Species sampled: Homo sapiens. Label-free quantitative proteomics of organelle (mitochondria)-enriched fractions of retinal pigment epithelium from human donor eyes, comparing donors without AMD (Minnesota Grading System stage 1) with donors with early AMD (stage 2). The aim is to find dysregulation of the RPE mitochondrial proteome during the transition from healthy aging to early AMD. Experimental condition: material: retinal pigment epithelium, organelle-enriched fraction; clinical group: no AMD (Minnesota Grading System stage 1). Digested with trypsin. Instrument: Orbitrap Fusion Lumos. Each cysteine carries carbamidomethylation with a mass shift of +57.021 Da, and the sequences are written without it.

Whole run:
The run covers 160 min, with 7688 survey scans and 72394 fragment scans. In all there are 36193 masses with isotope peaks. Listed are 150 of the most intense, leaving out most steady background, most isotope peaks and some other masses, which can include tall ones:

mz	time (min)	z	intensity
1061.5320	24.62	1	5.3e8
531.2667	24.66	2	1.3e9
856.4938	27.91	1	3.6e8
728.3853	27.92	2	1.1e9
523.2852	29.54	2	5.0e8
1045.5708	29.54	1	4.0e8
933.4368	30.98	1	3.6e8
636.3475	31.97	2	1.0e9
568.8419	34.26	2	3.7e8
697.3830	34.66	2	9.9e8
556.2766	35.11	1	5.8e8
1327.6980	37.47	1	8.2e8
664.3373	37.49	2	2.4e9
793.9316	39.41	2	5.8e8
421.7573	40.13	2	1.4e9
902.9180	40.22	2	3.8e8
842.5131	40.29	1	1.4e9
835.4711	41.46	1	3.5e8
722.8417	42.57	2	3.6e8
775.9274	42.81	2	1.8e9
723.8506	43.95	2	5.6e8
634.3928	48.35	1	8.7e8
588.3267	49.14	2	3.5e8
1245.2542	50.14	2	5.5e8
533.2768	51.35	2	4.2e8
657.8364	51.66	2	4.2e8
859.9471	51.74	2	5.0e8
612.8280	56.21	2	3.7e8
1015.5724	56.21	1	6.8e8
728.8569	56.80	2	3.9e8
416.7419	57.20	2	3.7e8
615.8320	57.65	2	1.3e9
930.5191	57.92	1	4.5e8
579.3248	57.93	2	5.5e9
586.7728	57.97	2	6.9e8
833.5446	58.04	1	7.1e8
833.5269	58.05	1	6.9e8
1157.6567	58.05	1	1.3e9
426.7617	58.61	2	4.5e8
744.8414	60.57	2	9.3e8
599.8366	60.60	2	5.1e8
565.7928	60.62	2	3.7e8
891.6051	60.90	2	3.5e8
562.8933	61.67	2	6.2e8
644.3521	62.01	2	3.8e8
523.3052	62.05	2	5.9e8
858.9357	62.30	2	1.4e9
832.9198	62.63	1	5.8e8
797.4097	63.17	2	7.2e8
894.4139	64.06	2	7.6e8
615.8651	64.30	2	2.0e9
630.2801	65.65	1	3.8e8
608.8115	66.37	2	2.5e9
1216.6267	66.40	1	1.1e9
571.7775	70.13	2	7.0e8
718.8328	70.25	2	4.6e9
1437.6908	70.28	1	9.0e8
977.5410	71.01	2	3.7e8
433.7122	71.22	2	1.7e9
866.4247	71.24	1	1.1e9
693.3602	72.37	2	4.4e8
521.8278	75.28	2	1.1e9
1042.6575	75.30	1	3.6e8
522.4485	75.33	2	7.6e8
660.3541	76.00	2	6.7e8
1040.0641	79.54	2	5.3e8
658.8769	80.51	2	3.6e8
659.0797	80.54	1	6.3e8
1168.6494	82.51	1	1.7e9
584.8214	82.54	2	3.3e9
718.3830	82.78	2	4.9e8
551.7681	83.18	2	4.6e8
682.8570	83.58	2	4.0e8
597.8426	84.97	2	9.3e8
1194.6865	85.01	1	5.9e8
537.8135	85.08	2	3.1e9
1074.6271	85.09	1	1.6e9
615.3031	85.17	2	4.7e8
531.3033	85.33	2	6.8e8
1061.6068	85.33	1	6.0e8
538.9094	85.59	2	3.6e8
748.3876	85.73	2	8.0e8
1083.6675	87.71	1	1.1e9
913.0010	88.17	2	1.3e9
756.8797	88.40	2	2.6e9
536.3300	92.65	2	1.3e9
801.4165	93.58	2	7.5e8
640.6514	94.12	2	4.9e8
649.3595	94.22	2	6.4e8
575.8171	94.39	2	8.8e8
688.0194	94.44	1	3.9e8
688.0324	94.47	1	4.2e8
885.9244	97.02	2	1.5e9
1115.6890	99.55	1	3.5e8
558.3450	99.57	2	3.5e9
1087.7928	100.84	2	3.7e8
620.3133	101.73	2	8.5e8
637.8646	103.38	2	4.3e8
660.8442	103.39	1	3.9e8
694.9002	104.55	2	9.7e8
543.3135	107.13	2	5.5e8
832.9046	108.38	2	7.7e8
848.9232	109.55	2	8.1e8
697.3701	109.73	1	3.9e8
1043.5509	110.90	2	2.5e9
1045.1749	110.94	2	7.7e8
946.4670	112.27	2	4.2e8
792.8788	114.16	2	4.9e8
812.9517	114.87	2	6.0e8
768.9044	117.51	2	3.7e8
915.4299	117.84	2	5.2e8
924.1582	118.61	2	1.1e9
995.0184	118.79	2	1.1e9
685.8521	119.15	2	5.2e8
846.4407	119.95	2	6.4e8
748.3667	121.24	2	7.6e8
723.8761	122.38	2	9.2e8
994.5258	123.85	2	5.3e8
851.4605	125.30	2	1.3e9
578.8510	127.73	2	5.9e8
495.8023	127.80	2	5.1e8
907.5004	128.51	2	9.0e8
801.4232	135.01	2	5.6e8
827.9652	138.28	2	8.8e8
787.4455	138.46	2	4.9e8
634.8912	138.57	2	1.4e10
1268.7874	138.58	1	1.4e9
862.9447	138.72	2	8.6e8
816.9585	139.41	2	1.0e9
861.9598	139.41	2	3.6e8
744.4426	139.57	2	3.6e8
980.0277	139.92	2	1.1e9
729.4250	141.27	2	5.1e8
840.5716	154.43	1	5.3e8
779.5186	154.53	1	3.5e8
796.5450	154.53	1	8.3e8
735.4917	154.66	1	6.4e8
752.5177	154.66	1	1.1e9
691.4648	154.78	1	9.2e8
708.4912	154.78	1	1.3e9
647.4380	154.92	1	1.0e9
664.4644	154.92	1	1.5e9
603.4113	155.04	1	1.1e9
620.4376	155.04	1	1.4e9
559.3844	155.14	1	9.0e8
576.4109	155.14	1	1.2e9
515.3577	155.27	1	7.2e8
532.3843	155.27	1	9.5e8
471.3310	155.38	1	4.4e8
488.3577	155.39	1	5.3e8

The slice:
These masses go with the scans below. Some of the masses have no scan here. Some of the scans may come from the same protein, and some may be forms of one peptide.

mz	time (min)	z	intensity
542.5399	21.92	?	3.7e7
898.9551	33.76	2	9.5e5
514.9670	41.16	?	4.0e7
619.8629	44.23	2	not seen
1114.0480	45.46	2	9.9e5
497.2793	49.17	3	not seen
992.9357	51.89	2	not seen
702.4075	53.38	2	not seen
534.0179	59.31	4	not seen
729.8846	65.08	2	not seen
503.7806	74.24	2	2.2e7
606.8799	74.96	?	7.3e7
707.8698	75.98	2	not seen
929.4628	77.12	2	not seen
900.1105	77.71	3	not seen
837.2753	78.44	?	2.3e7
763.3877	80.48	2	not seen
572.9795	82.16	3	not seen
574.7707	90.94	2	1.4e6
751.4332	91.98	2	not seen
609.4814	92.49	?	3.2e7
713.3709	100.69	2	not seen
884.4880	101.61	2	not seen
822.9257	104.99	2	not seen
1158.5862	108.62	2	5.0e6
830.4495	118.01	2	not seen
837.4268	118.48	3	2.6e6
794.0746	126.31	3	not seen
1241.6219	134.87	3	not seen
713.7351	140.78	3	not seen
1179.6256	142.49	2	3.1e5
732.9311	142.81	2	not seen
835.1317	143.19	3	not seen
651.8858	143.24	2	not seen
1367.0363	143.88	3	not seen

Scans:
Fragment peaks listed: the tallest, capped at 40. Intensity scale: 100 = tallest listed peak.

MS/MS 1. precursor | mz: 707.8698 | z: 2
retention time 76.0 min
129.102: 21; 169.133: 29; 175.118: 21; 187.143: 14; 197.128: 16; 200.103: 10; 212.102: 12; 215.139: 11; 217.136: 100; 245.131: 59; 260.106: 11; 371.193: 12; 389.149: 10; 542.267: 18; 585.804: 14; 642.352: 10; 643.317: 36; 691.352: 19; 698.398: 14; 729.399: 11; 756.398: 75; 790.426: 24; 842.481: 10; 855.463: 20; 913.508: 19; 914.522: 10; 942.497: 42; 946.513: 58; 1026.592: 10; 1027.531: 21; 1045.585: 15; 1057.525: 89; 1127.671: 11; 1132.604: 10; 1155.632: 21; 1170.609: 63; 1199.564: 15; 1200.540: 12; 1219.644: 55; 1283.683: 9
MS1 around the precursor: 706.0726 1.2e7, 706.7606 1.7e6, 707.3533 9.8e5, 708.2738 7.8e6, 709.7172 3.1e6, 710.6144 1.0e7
Call: MLLDSVLTTHER (0.99)
Matched peaks:
175.118: y1
187.143: LT-CO internal
197.128: LT-H2O internal
215.139: LT internal
217.136: a2
245.131: b2
542.267: y4
585.804: y10²⁺
642.352: y11²⁺
643.317: y5
756.398: y6
855.463: y7
942.497: y8
1057.525: y9
1170.609: y10
1283.683: y11

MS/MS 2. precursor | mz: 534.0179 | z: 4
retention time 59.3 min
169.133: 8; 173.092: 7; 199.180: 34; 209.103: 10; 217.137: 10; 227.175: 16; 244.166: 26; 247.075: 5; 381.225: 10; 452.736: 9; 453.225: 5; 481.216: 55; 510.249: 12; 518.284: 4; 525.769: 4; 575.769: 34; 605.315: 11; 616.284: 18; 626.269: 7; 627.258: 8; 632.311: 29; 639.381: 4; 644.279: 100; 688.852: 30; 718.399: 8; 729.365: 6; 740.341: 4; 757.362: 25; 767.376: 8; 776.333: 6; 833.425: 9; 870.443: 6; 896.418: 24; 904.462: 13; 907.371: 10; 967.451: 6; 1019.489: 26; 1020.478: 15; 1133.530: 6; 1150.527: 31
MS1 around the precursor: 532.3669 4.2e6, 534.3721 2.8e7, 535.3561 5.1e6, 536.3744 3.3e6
Call: HATGNYIIIMDADLSHHPK (0.99)
Matched peaks:
173.092: AT internal
199.180: II-CO internal
209.103: b2
227.175: II internal
244.166: y2
247.075: MD internal
381.225: y3
452.736: y8²⁺
481.216: b5
510.249: y9²⁺
518.284: y4
575.769: y10²⁺
605.315: y5
616.284: a6
626.269: b6-H2O
627.258: b6-NH3
632.311: y11²⁺
644.279: b6
688.852: y12²⁺
718.399: y6
729.365: a7
740.341: b7-NH3
757.362: b7
833.425: y7
870.443: b8
904.462: y8
1019.489: y9
1150.527: y10

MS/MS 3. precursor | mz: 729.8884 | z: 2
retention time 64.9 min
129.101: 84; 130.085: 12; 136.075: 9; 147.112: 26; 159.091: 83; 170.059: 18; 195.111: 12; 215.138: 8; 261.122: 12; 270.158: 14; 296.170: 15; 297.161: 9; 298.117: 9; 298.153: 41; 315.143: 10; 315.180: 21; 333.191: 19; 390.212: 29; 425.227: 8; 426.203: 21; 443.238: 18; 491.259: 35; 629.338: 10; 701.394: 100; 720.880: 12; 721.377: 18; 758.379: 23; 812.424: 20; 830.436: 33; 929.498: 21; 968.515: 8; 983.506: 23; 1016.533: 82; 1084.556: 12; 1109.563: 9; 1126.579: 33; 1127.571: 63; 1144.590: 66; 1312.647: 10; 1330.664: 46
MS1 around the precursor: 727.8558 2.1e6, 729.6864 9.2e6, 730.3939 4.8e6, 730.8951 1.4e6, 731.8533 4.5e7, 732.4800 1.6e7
Call: KWQSVEPLTGWK (0.99)
Matched peaks:
129.101: y1-H2O
130.085: y1-NH3
147.112: y1
159.091: imm. W
215.138: LT internal
298.153: b2-NH3
315.143: WQ internal
315.180: b2
333.191: y2
390.212: y3
425.227: b3-H2O
443.238: b3
491.259: y4
629.338: b5
701.394: y6
720.880: precursor-H2O²⁺
721.377: precursor-NH3²⁺
758.379: b6
812.424: y7-H2O
830.436: y7
929.498: y8
968.515: b8
1016.533: y9
1109.563: b10-NH3
1126.579: b10
1127.571: y10-NH3
1144.590: y10
1312.647: b11
1330.664: y11

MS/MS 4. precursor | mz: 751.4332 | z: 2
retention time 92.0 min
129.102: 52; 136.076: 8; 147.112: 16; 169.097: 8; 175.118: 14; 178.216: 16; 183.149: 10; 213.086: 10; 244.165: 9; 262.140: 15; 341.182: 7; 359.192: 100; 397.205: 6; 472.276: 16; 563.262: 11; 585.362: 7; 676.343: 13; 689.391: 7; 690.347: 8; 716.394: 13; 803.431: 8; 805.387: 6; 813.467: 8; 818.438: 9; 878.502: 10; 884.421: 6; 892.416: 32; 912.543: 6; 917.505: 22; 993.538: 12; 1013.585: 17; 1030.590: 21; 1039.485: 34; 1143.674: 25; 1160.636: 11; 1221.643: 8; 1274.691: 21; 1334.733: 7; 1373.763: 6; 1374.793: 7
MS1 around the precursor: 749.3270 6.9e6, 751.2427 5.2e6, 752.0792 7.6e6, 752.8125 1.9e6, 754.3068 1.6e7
Call: KVNFTVEVLLPDK (0.99)
Matched peaks:
129.102: y1-H2O
147.112: y1
213.086: PD internal
262.140: y2
341.182: y3-H2O
359.192: y3
472.276: y4
585.362: y5
689.391: b6
813.467: y7
818.438: b7
912.543: y8
917.505: b8
1013.585: y9
1030.590: b9
1143.674: b10
1274.691: y11
1373.763: y12
Apparently also in the isolation window: ETWKDLENAQFSEIQMER (3+, m/z 752.02): y1 175.118, y4 563.262, y5 676.343, y6 805.387, y7 892.416, y8 1039.485

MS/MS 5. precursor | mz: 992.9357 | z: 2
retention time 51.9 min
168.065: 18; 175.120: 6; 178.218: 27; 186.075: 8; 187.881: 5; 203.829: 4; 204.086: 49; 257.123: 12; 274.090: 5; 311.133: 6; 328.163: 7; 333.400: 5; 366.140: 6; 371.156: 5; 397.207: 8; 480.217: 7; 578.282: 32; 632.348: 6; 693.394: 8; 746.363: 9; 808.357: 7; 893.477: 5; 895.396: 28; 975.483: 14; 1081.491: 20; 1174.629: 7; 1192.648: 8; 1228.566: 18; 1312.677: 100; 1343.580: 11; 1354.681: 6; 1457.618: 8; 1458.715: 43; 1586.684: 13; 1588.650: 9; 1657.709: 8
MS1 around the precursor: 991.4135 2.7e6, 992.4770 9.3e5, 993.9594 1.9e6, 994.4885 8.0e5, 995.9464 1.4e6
Call: AANAAENDFSVSQAEMSSR (0.99)
Matched peaks:
175.120: y1
257.123: b3
311.133: b4-NH3
328.163: b4
480.217: y4
808.357: y7
895.396: y8
1081.491: y10
1228.566: y11
1343.580: y12
1457.618: y13
1586.684: y14
1657.709: y15

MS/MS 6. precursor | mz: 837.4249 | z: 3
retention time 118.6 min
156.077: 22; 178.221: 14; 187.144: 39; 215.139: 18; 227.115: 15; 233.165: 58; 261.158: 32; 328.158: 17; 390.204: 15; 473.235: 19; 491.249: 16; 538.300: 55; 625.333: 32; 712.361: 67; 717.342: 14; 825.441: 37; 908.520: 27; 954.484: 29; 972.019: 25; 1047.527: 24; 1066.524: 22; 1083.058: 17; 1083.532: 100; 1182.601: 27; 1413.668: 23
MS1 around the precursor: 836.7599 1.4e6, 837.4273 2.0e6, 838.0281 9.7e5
Call: no peptide assigned

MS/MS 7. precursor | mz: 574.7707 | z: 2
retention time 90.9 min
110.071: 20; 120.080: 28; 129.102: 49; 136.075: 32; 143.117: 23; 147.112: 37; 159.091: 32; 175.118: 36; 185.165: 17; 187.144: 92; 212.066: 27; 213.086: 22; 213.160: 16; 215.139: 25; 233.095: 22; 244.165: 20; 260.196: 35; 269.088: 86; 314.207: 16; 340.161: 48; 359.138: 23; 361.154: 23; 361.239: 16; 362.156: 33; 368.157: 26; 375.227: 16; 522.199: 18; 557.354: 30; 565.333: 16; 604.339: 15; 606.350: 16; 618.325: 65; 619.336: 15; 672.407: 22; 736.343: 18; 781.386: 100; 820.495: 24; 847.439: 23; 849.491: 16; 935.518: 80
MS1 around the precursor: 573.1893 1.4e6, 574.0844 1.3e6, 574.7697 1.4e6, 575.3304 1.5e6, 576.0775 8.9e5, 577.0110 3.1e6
Call: GN[Ammonia-loss]GGVYGWDLK (0.70)
Matched peaks:
129.102: y1-H2O
136.075: imm. Y
147.112: y1
159.091: imm. W
212.066: b3
260.196: y2
269.088: b4
340.161: a5
368.157: b5
375.227: y3
522.199: YGWD internal
618.325: y5
781.386: y6

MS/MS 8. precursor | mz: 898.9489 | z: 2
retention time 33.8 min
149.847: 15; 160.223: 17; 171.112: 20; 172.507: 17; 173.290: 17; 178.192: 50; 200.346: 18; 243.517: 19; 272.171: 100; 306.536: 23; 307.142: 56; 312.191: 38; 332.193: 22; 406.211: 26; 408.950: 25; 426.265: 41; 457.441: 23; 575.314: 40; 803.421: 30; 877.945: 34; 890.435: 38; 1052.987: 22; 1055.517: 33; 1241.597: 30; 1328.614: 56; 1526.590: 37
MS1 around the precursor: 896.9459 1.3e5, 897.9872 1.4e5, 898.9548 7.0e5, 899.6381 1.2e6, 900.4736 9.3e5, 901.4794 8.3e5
Call: TPIRSWHDIDKDNAK with an M+1 precursor (0.90)
Matched peaks:
171.112: a2
312.191: b3
332.193: y3
575.314: y5
803.421: y7
1055.517: y9
1241.597: y10
1328.614: y11

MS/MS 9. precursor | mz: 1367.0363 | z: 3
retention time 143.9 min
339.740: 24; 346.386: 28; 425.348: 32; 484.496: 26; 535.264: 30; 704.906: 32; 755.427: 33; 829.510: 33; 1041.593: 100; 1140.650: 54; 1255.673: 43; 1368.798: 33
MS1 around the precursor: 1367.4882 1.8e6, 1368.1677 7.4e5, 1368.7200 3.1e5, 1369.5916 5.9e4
Call: TGLAGLEIGILVNNVGMSYEYPEYFLDVPDLDNVIKK (0.60)
Matched peaks:
755.427: b8
829.510: y7
1041.593: y9
1140.650: y10
1255.673: y11
1368.798: y12

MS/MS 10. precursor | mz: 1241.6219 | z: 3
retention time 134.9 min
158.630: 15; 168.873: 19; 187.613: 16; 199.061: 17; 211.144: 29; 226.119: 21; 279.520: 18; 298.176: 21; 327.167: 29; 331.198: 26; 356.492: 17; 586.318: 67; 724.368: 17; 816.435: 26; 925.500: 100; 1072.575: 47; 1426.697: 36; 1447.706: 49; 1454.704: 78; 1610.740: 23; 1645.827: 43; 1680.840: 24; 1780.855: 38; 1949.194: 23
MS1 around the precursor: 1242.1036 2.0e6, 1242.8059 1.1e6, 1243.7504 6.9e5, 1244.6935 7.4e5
Call: SAPLYQRPGYYSAPQTPLSPTPMFFPLEPSAPSK (0.90)
Matched peaks:
211.144: PL internal
226.119: PQ internal
298.176: PLS internal
327.167: PQT internal
331.198: y3
586.318: y6
724.368: y13²⁺
816.435: b7
925.500: y9
1072.575: y10
1454.704: b13
1645.827: y15
1780.855: b16

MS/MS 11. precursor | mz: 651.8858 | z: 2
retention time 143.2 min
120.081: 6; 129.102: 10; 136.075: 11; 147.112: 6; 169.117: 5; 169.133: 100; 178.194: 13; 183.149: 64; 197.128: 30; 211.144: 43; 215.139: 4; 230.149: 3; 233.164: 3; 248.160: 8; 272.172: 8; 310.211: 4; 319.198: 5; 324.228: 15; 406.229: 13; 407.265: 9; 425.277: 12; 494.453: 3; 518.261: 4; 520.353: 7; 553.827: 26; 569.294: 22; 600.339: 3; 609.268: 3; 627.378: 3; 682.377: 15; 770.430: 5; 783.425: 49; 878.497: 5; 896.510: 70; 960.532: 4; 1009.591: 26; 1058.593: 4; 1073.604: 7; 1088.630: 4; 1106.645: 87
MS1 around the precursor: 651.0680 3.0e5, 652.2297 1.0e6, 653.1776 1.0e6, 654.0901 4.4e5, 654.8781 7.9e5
Call: PVPLLTIYSATK (0.99)
Matched peaks:
129.102: y1-H2O
136.075: imm. Y
147.112: y1
169.133: a2
183.149: PL-CO internal
197.128: b2
211.144: PL internal
215.139: LT internal
230.149: y2-H2O
248.160: y2
310.211: VPL internal
319.198: y3
324.228: PLL internal
406.229: y4
407.265: b4
425.277: PLLT internal
520.353: b5
553.827: y10²⁺
569.294: y5
682.377: y6
783.425: y7
878.497: y8-H2O
896.510: y8
1009.591: y9
1088.630: y10-H2O
1106.645: y10

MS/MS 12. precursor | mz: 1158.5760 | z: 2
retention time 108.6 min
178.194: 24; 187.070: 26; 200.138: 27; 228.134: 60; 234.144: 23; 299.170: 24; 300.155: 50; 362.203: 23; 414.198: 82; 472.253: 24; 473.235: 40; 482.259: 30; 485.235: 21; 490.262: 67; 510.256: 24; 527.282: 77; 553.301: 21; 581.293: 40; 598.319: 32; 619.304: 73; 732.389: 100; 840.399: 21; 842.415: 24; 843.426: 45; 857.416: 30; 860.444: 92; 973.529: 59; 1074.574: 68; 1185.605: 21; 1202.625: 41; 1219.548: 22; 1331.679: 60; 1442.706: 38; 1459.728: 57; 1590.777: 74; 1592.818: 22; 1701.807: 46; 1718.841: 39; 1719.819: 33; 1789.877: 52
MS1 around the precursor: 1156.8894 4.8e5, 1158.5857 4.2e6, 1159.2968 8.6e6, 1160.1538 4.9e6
Call: DALNLAQMQEQTLQLEQQSK (0.99)
Matched peaks:
187.070: b2
200.138: LN-CO internal
228.134: LN internal
234.144: y2
299.170: ALN internal
300.155: b3
362.203: y3
414.198: b4
472.253: y4-H2O
473.235: y4-NH3
490.262: y4
510.256: b5-NH3
527.282: b5
581.293: b6-NH3
598.319: b6
619.304: y5
732.389: y6
840.399: b8-NH3
843.426: y7-NH3
857.416: b8
860.444: y7
973.529: y8
1074.574: y9
1185.605: y10-NH3
1202.625: y10
1331.679: y11
1442.706: y12-NH3
1459.728: y12
1590.777: y13
1701.807: y14-NH3
1718.841: y14
1789.877: y15

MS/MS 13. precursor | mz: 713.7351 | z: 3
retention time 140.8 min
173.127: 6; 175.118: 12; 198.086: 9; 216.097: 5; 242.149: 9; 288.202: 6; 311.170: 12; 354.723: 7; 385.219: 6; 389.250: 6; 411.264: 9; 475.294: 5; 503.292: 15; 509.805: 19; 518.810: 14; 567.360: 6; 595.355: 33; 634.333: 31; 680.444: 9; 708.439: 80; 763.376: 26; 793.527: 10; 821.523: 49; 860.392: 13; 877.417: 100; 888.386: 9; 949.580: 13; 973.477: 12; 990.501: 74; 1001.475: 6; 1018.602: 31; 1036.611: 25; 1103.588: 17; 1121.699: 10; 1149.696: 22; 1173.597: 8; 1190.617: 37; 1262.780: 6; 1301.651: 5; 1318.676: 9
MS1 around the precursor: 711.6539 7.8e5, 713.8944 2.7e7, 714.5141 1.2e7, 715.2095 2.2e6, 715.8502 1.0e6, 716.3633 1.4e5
Call: IRDPILLQSLLNEMNTLR (0.99)
Matched peaks:
175.118: y1
198.086: QS-H2O internal
216.097: QS internal
242.149: LQ internal
288.202: y2
354.723: b6²⁺
385.219: b3
389.250: y3
411.264: b7²⁺
475.294: b8²⁺
503.292: y4
509.805: b9-H2O²⁺
518.810: b9²⁺
567.360: a5
595.355: b5
634.333: y5
680.444: a6
708.439: b6
763.376: y6
793.527: a7
821.523: b7
860.392: y7-NH3
877.417: y7
949.580: b8
973.477: y8-NH3
990.501: y8
1018.602: b9-H2O
1036.611: b9
1103.588: y9
1121.699: a10
1149.696: b10
1173.597: y10-NH3
1190.617: y10
1262.780: b11
1301.651: y11-NH3
1318.676: y11

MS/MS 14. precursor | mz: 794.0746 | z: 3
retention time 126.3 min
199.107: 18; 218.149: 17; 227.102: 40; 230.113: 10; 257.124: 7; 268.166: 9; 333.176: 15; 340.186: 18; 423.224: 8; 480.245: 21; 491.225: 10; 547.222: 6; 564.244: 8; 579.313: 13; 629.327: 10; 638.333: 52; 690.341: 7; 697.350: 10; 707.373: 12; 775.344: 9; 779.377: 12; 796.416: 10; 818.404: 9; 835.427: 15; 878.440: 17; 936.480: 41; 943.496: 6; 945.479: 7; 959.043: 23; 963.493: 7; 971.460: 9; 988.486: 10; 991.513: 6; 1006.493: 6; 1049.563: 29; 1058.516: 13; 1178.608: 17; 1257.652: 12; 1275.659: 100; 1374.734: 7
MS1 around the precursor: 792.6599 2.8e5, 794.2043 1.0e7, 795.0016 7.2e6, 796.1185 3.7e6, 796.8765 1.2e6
Call: GSQQYR[Deamidated]ALTVPELTQQVFDAK (0.90)
Matched peaks:
199.107: PE-CO internal
218.149: y2
227.102: PE internal
230.113: TQ internal
257.124: QQ internal
333.176: y3
340.186: PEL internal
480.245: y4
564.244: b5
579.313: y5
629.327: y11-H2O²⁺
638.333: y11²⁺
690.341: y6-NH3
697.350: PELTQQ internal
707.373: y6
775.344: b7-NH3
818.404: y7-NH3
835.427: y7
936.480: y8
988.486: b9-H2O
1006.493: b9
1049.563: y9
1178.608: y10
1257.652: y11-H2O
1275.659: y11
1374.734: y12

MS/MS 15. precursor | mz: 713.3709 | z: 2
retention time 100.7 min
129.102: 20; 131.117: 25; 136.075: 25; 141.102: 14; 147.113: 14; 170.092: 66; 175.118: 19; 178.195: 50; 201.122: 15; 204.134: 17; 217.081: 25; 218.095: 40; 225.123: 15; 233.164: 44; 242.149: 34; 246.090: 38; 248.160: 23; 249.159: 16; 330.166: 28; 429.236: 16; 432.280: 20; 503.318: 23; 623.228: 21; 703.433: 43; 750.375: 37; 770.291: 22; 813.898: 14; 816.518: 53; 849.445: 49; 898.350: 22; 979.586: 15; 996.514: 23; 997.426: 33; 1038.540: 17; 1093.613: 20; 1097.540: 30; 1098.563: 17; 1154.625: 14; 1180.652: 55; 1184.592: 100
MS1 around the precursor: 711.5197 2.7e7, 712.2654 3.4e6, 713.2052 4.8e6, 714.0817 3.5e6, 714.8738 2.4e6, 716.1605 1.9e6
Call: NMSNYLSLAAITK (0.99)
Matched peaks:
129.102: y1-H2O
136.075: imm. Y
147.113: y1
218.095: a2
246.090: b2
248.160: y2
432.280: y4
503.318: y5
703.433: y7
816.518: y8
979.586: y9
1093.613: y10
1180.652: y11

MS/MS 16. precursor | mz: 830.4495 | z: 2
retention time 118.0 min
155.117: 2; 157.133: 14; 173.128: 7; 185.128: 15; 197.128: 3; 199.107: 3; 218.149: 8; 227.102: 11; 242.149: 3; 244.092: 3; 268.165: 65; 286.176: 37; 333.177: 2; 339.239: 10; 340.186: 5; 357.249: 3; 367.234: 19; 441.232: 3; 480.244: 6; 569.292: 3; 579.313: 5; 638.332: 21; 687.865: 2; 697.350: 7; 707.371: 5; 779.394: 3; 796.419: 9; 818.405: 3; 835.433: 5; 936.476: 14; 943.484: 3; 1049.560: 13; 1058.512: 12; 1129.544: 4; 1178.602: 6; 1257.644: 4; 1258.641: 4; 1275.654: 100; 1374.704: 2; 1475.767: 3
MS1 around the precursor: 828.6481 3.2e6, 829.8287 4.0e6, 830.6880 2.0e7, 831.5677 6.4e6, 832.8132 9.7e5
Compared with scan 14, the neutral mass is about 720.32 Da lighter. The peaks in common include that scan's y5, y6, y7, y8, y9, y10, y11 and y11²⁺. Moved by the same mass: that scan's b9 to 286.176 (b3 here).
Call: ALTVPELTQQVFDAK (0.99)
Matched peaks:
157.133: a2
185.128: b2
197.128: VP internal
199.107: PE-CO internal
218.149: y2
227.102: PE internal
268.165: b3-H2O
286.176: b3
333.177: y3
340.186: PEL internal
367.234: b4-H2O
441.232: PELT internal
480.244: y4
569.292: PELTQ internal
579.313: y5
638.332: y11²⁺
687.865: y12²⁺
697.350: PELTQQ internal
707.371: y6
818.405: y7-NH3
835.433: y7
936.476: y8
1049.560: y9
1178.602: y10
1257.644: y11-H2O
1258.641: y11-H2O iso1
1275.654: y11
1475.767: y13

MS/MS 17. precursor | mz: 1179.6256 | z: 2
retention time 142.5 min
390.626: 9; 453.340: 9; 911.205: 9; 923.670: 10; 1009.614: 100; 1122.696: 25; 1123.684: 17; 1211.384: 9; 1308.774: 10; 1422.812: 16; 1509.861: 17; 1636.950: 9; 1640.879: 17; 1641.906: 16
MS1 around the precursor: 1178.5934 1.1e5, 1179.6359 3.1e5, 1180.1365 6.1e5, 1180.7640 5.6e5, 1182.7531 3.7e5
Call: LSSDTTLMSNWLPLNANVLLR (0.90)
Matched peaks:
1009.614: y9
1122.696: y10
1308.774: y11
1422.812: y12
1509.861: y13
1640.879: y14

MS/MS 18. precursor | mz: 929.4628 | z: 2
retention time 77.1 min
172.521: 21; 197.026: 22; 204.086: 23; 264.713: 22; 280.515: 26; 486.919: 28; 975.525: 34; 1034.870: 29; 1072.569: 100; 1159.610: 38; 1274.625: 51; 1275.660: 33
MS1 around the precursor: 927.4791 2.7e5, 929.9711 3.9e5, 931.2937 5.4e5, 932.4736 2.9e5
Call: SITGPGADSPPEGVFAVEK (0.60)
Matched peaks:
975.525: y9
1072.569: y10
1159.610: y11
1274.625: y12

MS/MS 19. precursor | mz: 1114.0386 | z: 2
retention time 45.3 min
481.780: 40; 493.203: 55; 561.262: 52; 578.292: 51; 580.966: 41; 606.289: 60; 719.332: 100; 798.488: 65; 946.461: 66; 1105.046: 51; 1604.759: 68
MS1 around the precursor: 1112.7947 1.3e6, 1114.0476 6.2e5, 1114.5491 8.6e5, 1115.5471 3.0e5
Call: YSQNIYIQN[Deamidated]RNIQTDNNK (0.15) / YSQNIYIQNRN[Deamidated]IQTDNNK (0.10) / YSQNIYIQ[Deamidated]NRNIQTDNNK (0.05)
Matched peaks (best match):
493.203: b4
578.292: a5
606.289: b5
719.332: y6
946.461: y8
1105.046: precursor-H2O²⁺
1604.759: y13-NH3

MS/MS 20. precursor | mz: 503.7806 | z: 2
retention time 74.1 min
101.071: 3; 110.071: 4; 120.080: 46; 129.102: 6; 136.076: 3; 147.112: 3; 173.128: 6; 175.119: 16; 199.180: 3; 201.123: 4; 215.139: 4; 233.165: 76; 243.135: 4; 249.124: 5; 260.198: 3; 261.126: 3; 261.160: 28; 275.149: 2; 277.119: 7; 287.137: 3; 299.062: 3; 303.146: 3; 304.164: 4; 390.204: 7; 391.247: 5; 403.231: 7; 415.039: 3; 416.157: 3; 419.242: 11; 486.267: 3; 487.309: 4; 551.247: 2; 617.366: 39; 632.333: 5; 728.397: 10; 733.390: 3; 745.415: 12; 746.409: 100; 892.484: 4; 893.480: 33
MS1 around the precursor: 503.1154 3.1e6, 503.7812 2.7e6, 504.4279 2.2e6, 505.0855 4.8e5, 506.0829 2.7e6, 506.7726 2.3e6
Call: LFELTVER (0.99)
Matched peaks:
120.080: imm. F
173.128: TV-CO internal
175.119: y1
201.123: TV internal
215.139: LT internal
233.165: a2
243.135: EL internal
249.124: FE-CO internal
261.160: b2
277.119: FE internal
287.137: y2-NH3
304.164: y2
390.204: b3
403.231: y3
486.267: y4-H2O
617.366: y5
728.397: y6-H2O
746.409: y6
893.480: y7

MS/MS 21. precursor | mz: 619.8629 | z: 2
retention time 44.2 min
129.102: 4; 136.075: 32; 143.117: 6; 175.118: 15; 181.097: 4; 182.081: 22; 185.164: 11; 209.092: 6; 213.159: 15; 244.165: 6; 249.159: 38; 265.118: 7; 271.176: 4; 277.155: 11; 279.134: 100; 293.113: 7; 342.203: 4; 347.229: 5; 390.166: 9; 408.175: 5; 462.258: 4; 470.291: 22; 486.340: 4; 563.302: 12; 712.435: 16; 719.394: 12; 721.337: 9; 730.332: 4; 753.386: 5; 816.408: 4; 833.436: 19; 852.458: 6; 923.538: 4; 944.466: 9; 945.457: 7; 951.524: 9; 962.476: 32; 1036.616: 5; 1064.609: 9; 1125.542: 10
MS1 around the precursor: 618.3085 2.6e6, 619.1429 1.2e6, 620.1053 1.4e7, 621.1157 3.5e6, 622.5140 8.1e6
Call: GLEARPEVVLR (0.99)
Matched peaks:
143.117: a2
175.118: y1
271.176: y2-NH3
470.291: y8²⁺
486.340: y4
712.435: y6
753.386: b7
852.458: b8
951.524: b9
1036.616: a10
1064.609: b10

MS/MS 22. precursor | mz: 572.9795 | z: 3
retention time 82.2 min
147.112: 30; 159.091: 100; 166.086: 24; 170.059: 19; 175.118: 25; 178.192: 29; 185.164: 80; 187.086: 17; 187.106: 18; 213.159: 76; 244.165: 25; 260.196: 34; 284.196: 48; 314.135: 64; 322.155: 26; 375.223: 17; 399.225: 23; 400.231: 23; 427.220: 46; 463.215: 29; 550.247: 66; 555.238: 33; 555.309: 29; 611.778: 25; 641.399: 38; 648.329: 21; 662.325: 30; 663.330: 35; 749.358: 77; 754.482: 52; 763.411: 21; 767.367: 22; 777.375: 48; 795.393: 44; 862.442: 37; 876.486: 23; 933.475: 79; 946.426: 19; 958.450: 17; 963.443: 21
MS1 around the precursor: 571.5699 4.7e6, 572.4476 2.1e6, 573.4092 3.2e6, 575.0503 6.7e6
Call: KQITGLLWNLSSNDK (0.99)
Matched peaks:
147.112: y1
159.091: imm. W
284.196: GLL internal
463.215: y4
550.247: y5
641.399: b6
663.330: y6
754.482: b7
777.375: y7
946.426: y8-NH3

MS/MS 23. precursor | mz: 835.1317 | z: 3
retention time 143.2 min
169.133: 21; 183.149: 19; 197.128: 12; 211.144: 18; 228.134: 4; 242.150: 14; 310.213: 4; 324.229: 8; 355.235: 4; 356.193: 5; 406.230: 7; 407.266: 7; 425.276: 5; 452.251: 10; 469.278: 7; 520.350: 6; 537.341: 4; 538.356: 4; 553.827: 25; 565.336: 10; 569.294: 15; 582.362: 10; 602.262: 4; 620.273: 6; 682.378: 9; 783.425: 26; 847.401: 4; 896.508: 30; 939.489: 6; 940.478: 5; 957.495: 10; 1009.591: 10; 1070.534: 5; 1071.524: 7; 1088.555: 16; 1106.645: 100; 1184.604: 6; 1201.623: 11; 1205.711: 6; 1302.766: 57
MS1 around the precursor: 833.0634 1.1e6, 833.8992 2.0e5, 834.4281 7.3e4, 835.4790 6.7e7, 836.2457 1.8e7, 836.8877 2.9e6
Relative to scan 11, the neutral mass is about 1200.62 Da heavier. Shared peaks include scan 11's y4, y5, y6, y7, y8, y9, y10 and y10²⁺.
Call: GAILNISSGSGMLPVPLLTIYSATK (0.99)
Matched peaks:
169.133: PV-CO internal
183.149: LP-CO internal
197.128: PV internal
211.144: LP internal
228.134: LN internal
242.150: b3
310.213: LPV internal
324.229: PLL internal
355.235: b4
406.230: y4
407.266: LPVP internal
425.276: PLLT internal
452.251: b5-NH3
469.278: b5
520.350: PVPLL internal
538.356: PLLTI internal
553.827: y10²⁺
565.336: b6-NH3
569.294: y5
582.362: b6
682.378: y6
783.425: y7
896.508: y8
939.489: b11-H2O
940.478: b11-NH3
957.495: b11
1009.591: y9
1070.534: b12-H2O
1071.524: b12-NH3
1106.645: y10
1184.604: b13-NH3
1201.623: b13
1205.711: y11
1302.766: y12

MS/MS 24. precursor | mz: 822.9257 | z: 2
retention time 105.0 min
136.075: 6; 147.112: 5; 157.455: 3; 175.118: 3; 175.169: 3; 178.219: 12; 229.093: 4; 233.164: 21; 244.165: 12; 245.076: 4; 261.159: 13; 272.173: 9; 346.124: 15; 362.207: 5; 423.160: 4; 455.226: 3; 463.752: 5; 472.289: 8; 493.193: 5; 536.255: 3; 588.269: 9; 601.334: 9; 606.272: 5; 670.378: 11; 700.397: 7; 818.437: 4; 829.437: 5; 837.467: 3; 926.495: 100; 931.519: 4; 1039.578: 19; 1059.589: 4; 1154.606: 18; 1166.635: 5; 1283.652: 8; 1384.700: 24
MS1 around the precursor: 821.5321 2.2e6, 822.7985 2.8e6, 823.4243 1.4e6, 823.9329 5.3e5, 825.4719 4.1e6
Call: IFTEDLPEVESLPR (0.99)
Matched peaks:
175.118: y1
233.164: a2
245.076: ED internal
261.159: b2
272.173: y2
346.124: TED internal
362.207: b3
463.752: y8²⁺
472.289: y4
493.193: FTED internal
588.269: b5-H2O
601.334: y5
606.272: b5
700.397: y6
829.437: y7
926.495: y8
1039.578: y9
1154.606: y10
1283.652: y11
1384.700: y12

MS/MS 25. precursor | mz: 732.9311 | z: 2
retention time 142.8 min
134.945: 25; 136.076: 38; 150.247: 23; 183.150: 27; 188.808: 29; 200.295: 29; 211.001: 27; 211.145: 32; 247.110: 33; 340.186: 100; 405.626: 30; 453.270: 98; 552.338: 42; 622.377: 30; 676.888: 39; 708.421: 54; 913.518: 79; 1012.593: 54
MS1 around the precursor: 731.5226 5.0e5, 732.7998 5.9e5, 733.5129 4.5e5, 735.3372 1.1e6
Call: none found

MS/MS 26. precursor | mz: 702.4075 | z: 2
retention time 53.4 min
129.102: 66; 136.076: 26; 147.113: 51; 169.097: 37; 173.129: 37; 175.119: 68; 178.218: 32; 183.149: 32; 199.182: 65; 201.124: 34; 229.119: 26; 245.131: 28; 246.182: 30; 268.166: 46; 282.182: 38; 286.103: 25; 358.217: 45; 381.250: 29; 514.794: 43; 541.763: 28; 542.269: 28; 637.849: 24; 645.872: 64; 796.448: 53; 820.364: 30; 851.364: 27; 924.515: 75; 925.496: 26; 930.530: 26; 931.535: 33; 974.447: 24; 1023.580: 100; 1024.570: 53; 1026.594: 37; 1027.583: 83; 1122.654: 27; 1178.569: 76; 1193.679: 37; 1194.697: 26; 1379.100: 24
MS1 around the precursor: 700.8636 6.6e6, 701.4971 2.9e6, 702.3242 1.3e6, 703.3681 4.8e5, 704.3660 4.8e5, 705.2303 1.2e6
Call: LPAVVQNAHSLVR (0.99)
Matched peaks:
175.119: y1
183.149: a2
268.166: PAV internal
282.182: b3
381.250: b4
645.872: y12²⁺
796.448: y7
924.515: y8
930.530: b9
1023.580: y9
1122.654: y10
1193.679: y11

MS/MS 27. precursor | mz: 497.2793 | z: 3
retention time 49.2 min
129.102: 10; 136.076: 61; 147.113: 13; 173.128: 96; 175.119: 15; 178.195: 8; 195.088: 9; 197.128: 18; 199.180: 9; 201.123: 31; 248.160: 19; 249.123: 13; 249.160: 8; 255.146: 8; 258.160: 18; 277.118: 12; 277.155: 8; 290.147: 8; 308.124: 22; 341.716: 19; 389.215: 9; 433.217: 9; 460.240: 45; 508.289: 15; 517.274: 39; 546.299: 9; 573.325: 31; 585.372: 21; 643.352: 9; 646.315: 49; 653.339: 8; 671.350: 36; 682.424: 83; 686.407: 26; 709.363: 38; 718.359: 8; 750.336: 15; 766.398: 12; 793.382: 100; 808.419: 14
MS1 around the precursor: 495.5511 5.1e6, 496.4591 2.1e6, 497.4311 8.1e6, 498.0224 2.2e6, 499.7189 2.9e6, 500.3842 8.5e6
Call: HGSIIYHPSLLPR (0.90) / HGSIIYHPSILPR (0.05)
I/L variants: identical fragment masses.
Matched peaks (best match):
136.076: imm. Y
175.119: y1
195.088: b2
255.146: y2-NH3
341.716: y6²⁺
508.289: b5
585.372: y5
643.352: a6
653.339: b6-H2O
671.350: b6
682.424: y6
Apparently also in the isolation window: SGYLLPDTK (2+, m/z 497.26): y1 147.113, y2 248.160, b3 308.124, y4 460.240, y5 573.325, y6 686.407

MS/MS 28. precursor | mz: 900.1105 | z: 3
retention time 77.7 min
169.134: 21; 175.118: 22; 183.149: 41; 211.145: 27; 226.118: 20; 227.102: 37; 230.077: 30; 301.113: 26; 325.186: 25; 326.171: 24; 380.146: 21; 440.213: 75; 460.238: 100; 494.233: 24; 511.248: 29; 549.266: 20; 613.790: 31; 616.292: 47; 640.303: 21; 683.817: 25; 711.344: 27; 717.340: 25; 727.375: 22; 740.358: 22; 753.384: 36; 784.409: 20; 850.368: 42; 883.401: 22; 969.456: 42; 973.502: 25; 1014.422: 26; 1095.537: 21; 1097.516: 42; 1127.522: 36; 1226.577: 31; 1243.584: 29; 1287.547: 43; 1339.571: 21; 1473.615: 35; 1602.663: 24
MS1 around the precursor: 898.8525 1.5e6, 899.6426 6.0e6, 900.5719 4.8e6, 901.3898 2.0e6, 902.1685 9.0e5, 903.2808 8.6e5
Call: unknown

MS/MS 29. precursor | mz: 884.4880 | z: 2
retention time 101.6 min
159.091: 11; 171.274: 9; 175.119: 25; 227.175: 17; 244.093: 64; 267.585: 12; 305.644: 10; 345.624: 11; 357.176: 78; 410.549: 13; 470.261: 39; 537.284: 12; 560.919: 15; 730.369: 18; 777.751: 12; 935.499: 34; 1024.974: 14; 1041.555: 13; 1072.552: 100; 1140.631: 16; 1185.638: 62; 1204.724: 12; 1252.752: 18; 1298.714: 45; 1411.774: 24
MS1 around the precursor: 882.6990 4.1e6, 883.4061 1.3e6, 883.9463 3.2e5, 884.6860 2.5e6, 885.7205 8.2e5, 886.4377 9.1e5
Call: DQLLLLHNQLLYER (0.99)
Matched peaks:
175.119: y1
227.175: LL internal
244.093: b2
357.176: b3
470.261: b4
935.499: y7
1072.552: y8
1185.638: y9
1298.714: y10

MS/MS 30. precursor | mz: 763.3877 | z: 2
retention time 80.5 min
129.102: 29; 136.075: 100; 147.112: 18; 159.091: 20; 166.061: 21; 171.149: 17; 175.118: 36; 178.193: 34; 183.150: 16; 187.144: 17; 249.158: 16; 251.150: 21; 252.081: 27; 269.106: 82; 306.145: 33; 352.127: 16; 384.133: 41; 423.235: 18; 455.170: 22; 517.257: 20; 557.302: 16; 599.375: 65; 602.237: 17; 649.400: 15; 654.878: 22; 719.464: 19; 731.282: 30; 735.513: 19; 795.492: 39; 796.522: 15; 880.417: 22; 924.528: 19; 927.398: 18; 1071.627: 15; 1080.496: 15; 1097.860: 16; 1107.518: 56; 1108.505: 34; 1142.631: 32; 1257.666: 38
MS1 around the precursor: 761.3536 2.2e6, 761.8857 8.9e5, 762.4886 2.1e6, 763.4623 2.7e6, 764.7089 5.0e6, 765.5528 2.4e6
Call: MHDAFEPVPILEK (0.99)
Matched peaks:
129.102: y1-H2O
147.112: y1
269.106: b2
384.133: b3
455.170: b4
599.375: y5
602.237: b5
731.282: b6
795.492: y7
924.528: y8
927.398: b8
1142.631: y10
1257.666: y11

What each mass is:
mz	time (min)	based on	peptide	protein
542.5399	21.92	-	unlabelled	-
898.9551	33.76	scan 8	TPIRSWHDIDKDNAK with an M+1 precursor	SEC23A
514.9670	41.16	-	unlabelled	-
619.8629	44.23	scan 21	GLEARPEVVLR	CDH3
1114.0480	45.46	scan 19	YSQNIYIQN[Deamidated]RNIQTDNNK (only a guess)	PKP2, if the peptide is right
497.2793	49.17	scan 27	HGSIIYHPSLLPR	ALDH1L1 (or a close relative)
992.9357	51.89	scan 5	AANAAENDFSVSQAEMSSR	ABCF1
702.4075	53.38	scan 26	LPAVVQNAHSLVR	FCSK
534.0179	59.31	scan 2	HATGNYIIIMDADLSHHPK	DPM1
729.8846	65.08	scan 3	KWQSVEPLTGWK	TMX4
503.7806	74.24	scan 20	LFELTVER	LMAN2L
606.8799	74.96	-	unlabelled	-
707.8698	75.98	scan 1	MLLDSVLTTHER	MRPL48
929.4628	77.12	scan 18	SITGPGADSPPEGVFAVEK (uncertain)	CDH3, if the peptide is right
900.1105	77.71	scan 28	unlabelled	-
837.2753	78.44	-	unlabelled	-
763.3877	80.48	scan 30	MHDAFEPVPILEK	VPS39
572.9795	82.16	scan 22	KQITGLLWNLSSNDK	a variant or close relative of PKP2
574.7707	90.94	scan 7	GN[Ammonia-loss]GGVYGWDLK (uncertain)	DPM1, if the peptide is right
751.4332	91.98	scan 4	KVNFTVEVLLPDK	SEC14L2
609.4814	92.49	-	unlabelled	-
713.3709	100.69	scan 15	NMSNYLSLAAITK	VEPH1
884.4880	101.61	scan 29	DQLLLLHNQLLYER	TSC1
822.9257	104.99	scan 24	IFTEDLPEVESLPR	VPS39
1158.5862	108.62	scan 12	DALNLAQMQEQTLQLEQQSK	ATAD3A (or a close relative)
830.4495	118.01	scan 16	ALTVPELTQQVFDAK	TUBB
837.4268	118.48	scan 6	unlabelled	-
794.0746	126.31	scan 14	GSQQYR[Deamidated]ALTVPELTQQVFDAK	TUBB
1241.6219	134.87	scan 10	SAPLYQRPGYYSAPQTPLSPTPMFFPLEPSAPSK	BEST1
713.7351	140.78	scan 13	IRDPILLQSLLNEMNTLR	BEST1
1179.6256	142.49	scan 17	LSSDTTLMSNWLPLNANVLLR	TAP2
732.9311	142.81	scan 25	unlabelled	-
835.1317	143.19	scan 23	GAILNISSGSGMLPVPLLTIYSATK	HSD17B12
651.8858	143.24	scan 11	PVPLLTIYSATK	HSD17B12
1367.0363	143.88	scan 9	TGLAGLEIGILVNNVGMSYEYPEYFLDVPDLDNVIKK (uncertain)	HSD17B12, if the peptide is right

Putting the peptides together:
- Scans 10 and 13: 2 peptides of Bestrophin-1 (BEST1, O76090). These scans cover residues 201-218 and 455-488 of its 585 residues.
- Scans 11 and 23: 2 peptides of Very-long-chain 3-oxoacyl-CoA reductase (HSD17B12, Q53GQ0). These scans cover residues 182-206 of its 312 residues. Scan 9 may belong here too.
- Scans 14 and 16: 2 peptides of Tubulin beta chain (TUBB, P07437). These scans cover residues 277-297 of its 444 residues.
- Scans 24 and 30: 2 peptides of Vam6/Vps39-like protein (VPS39, Q96JC1). These scans cover residues 1-13 and 572-585 of its 886 residues.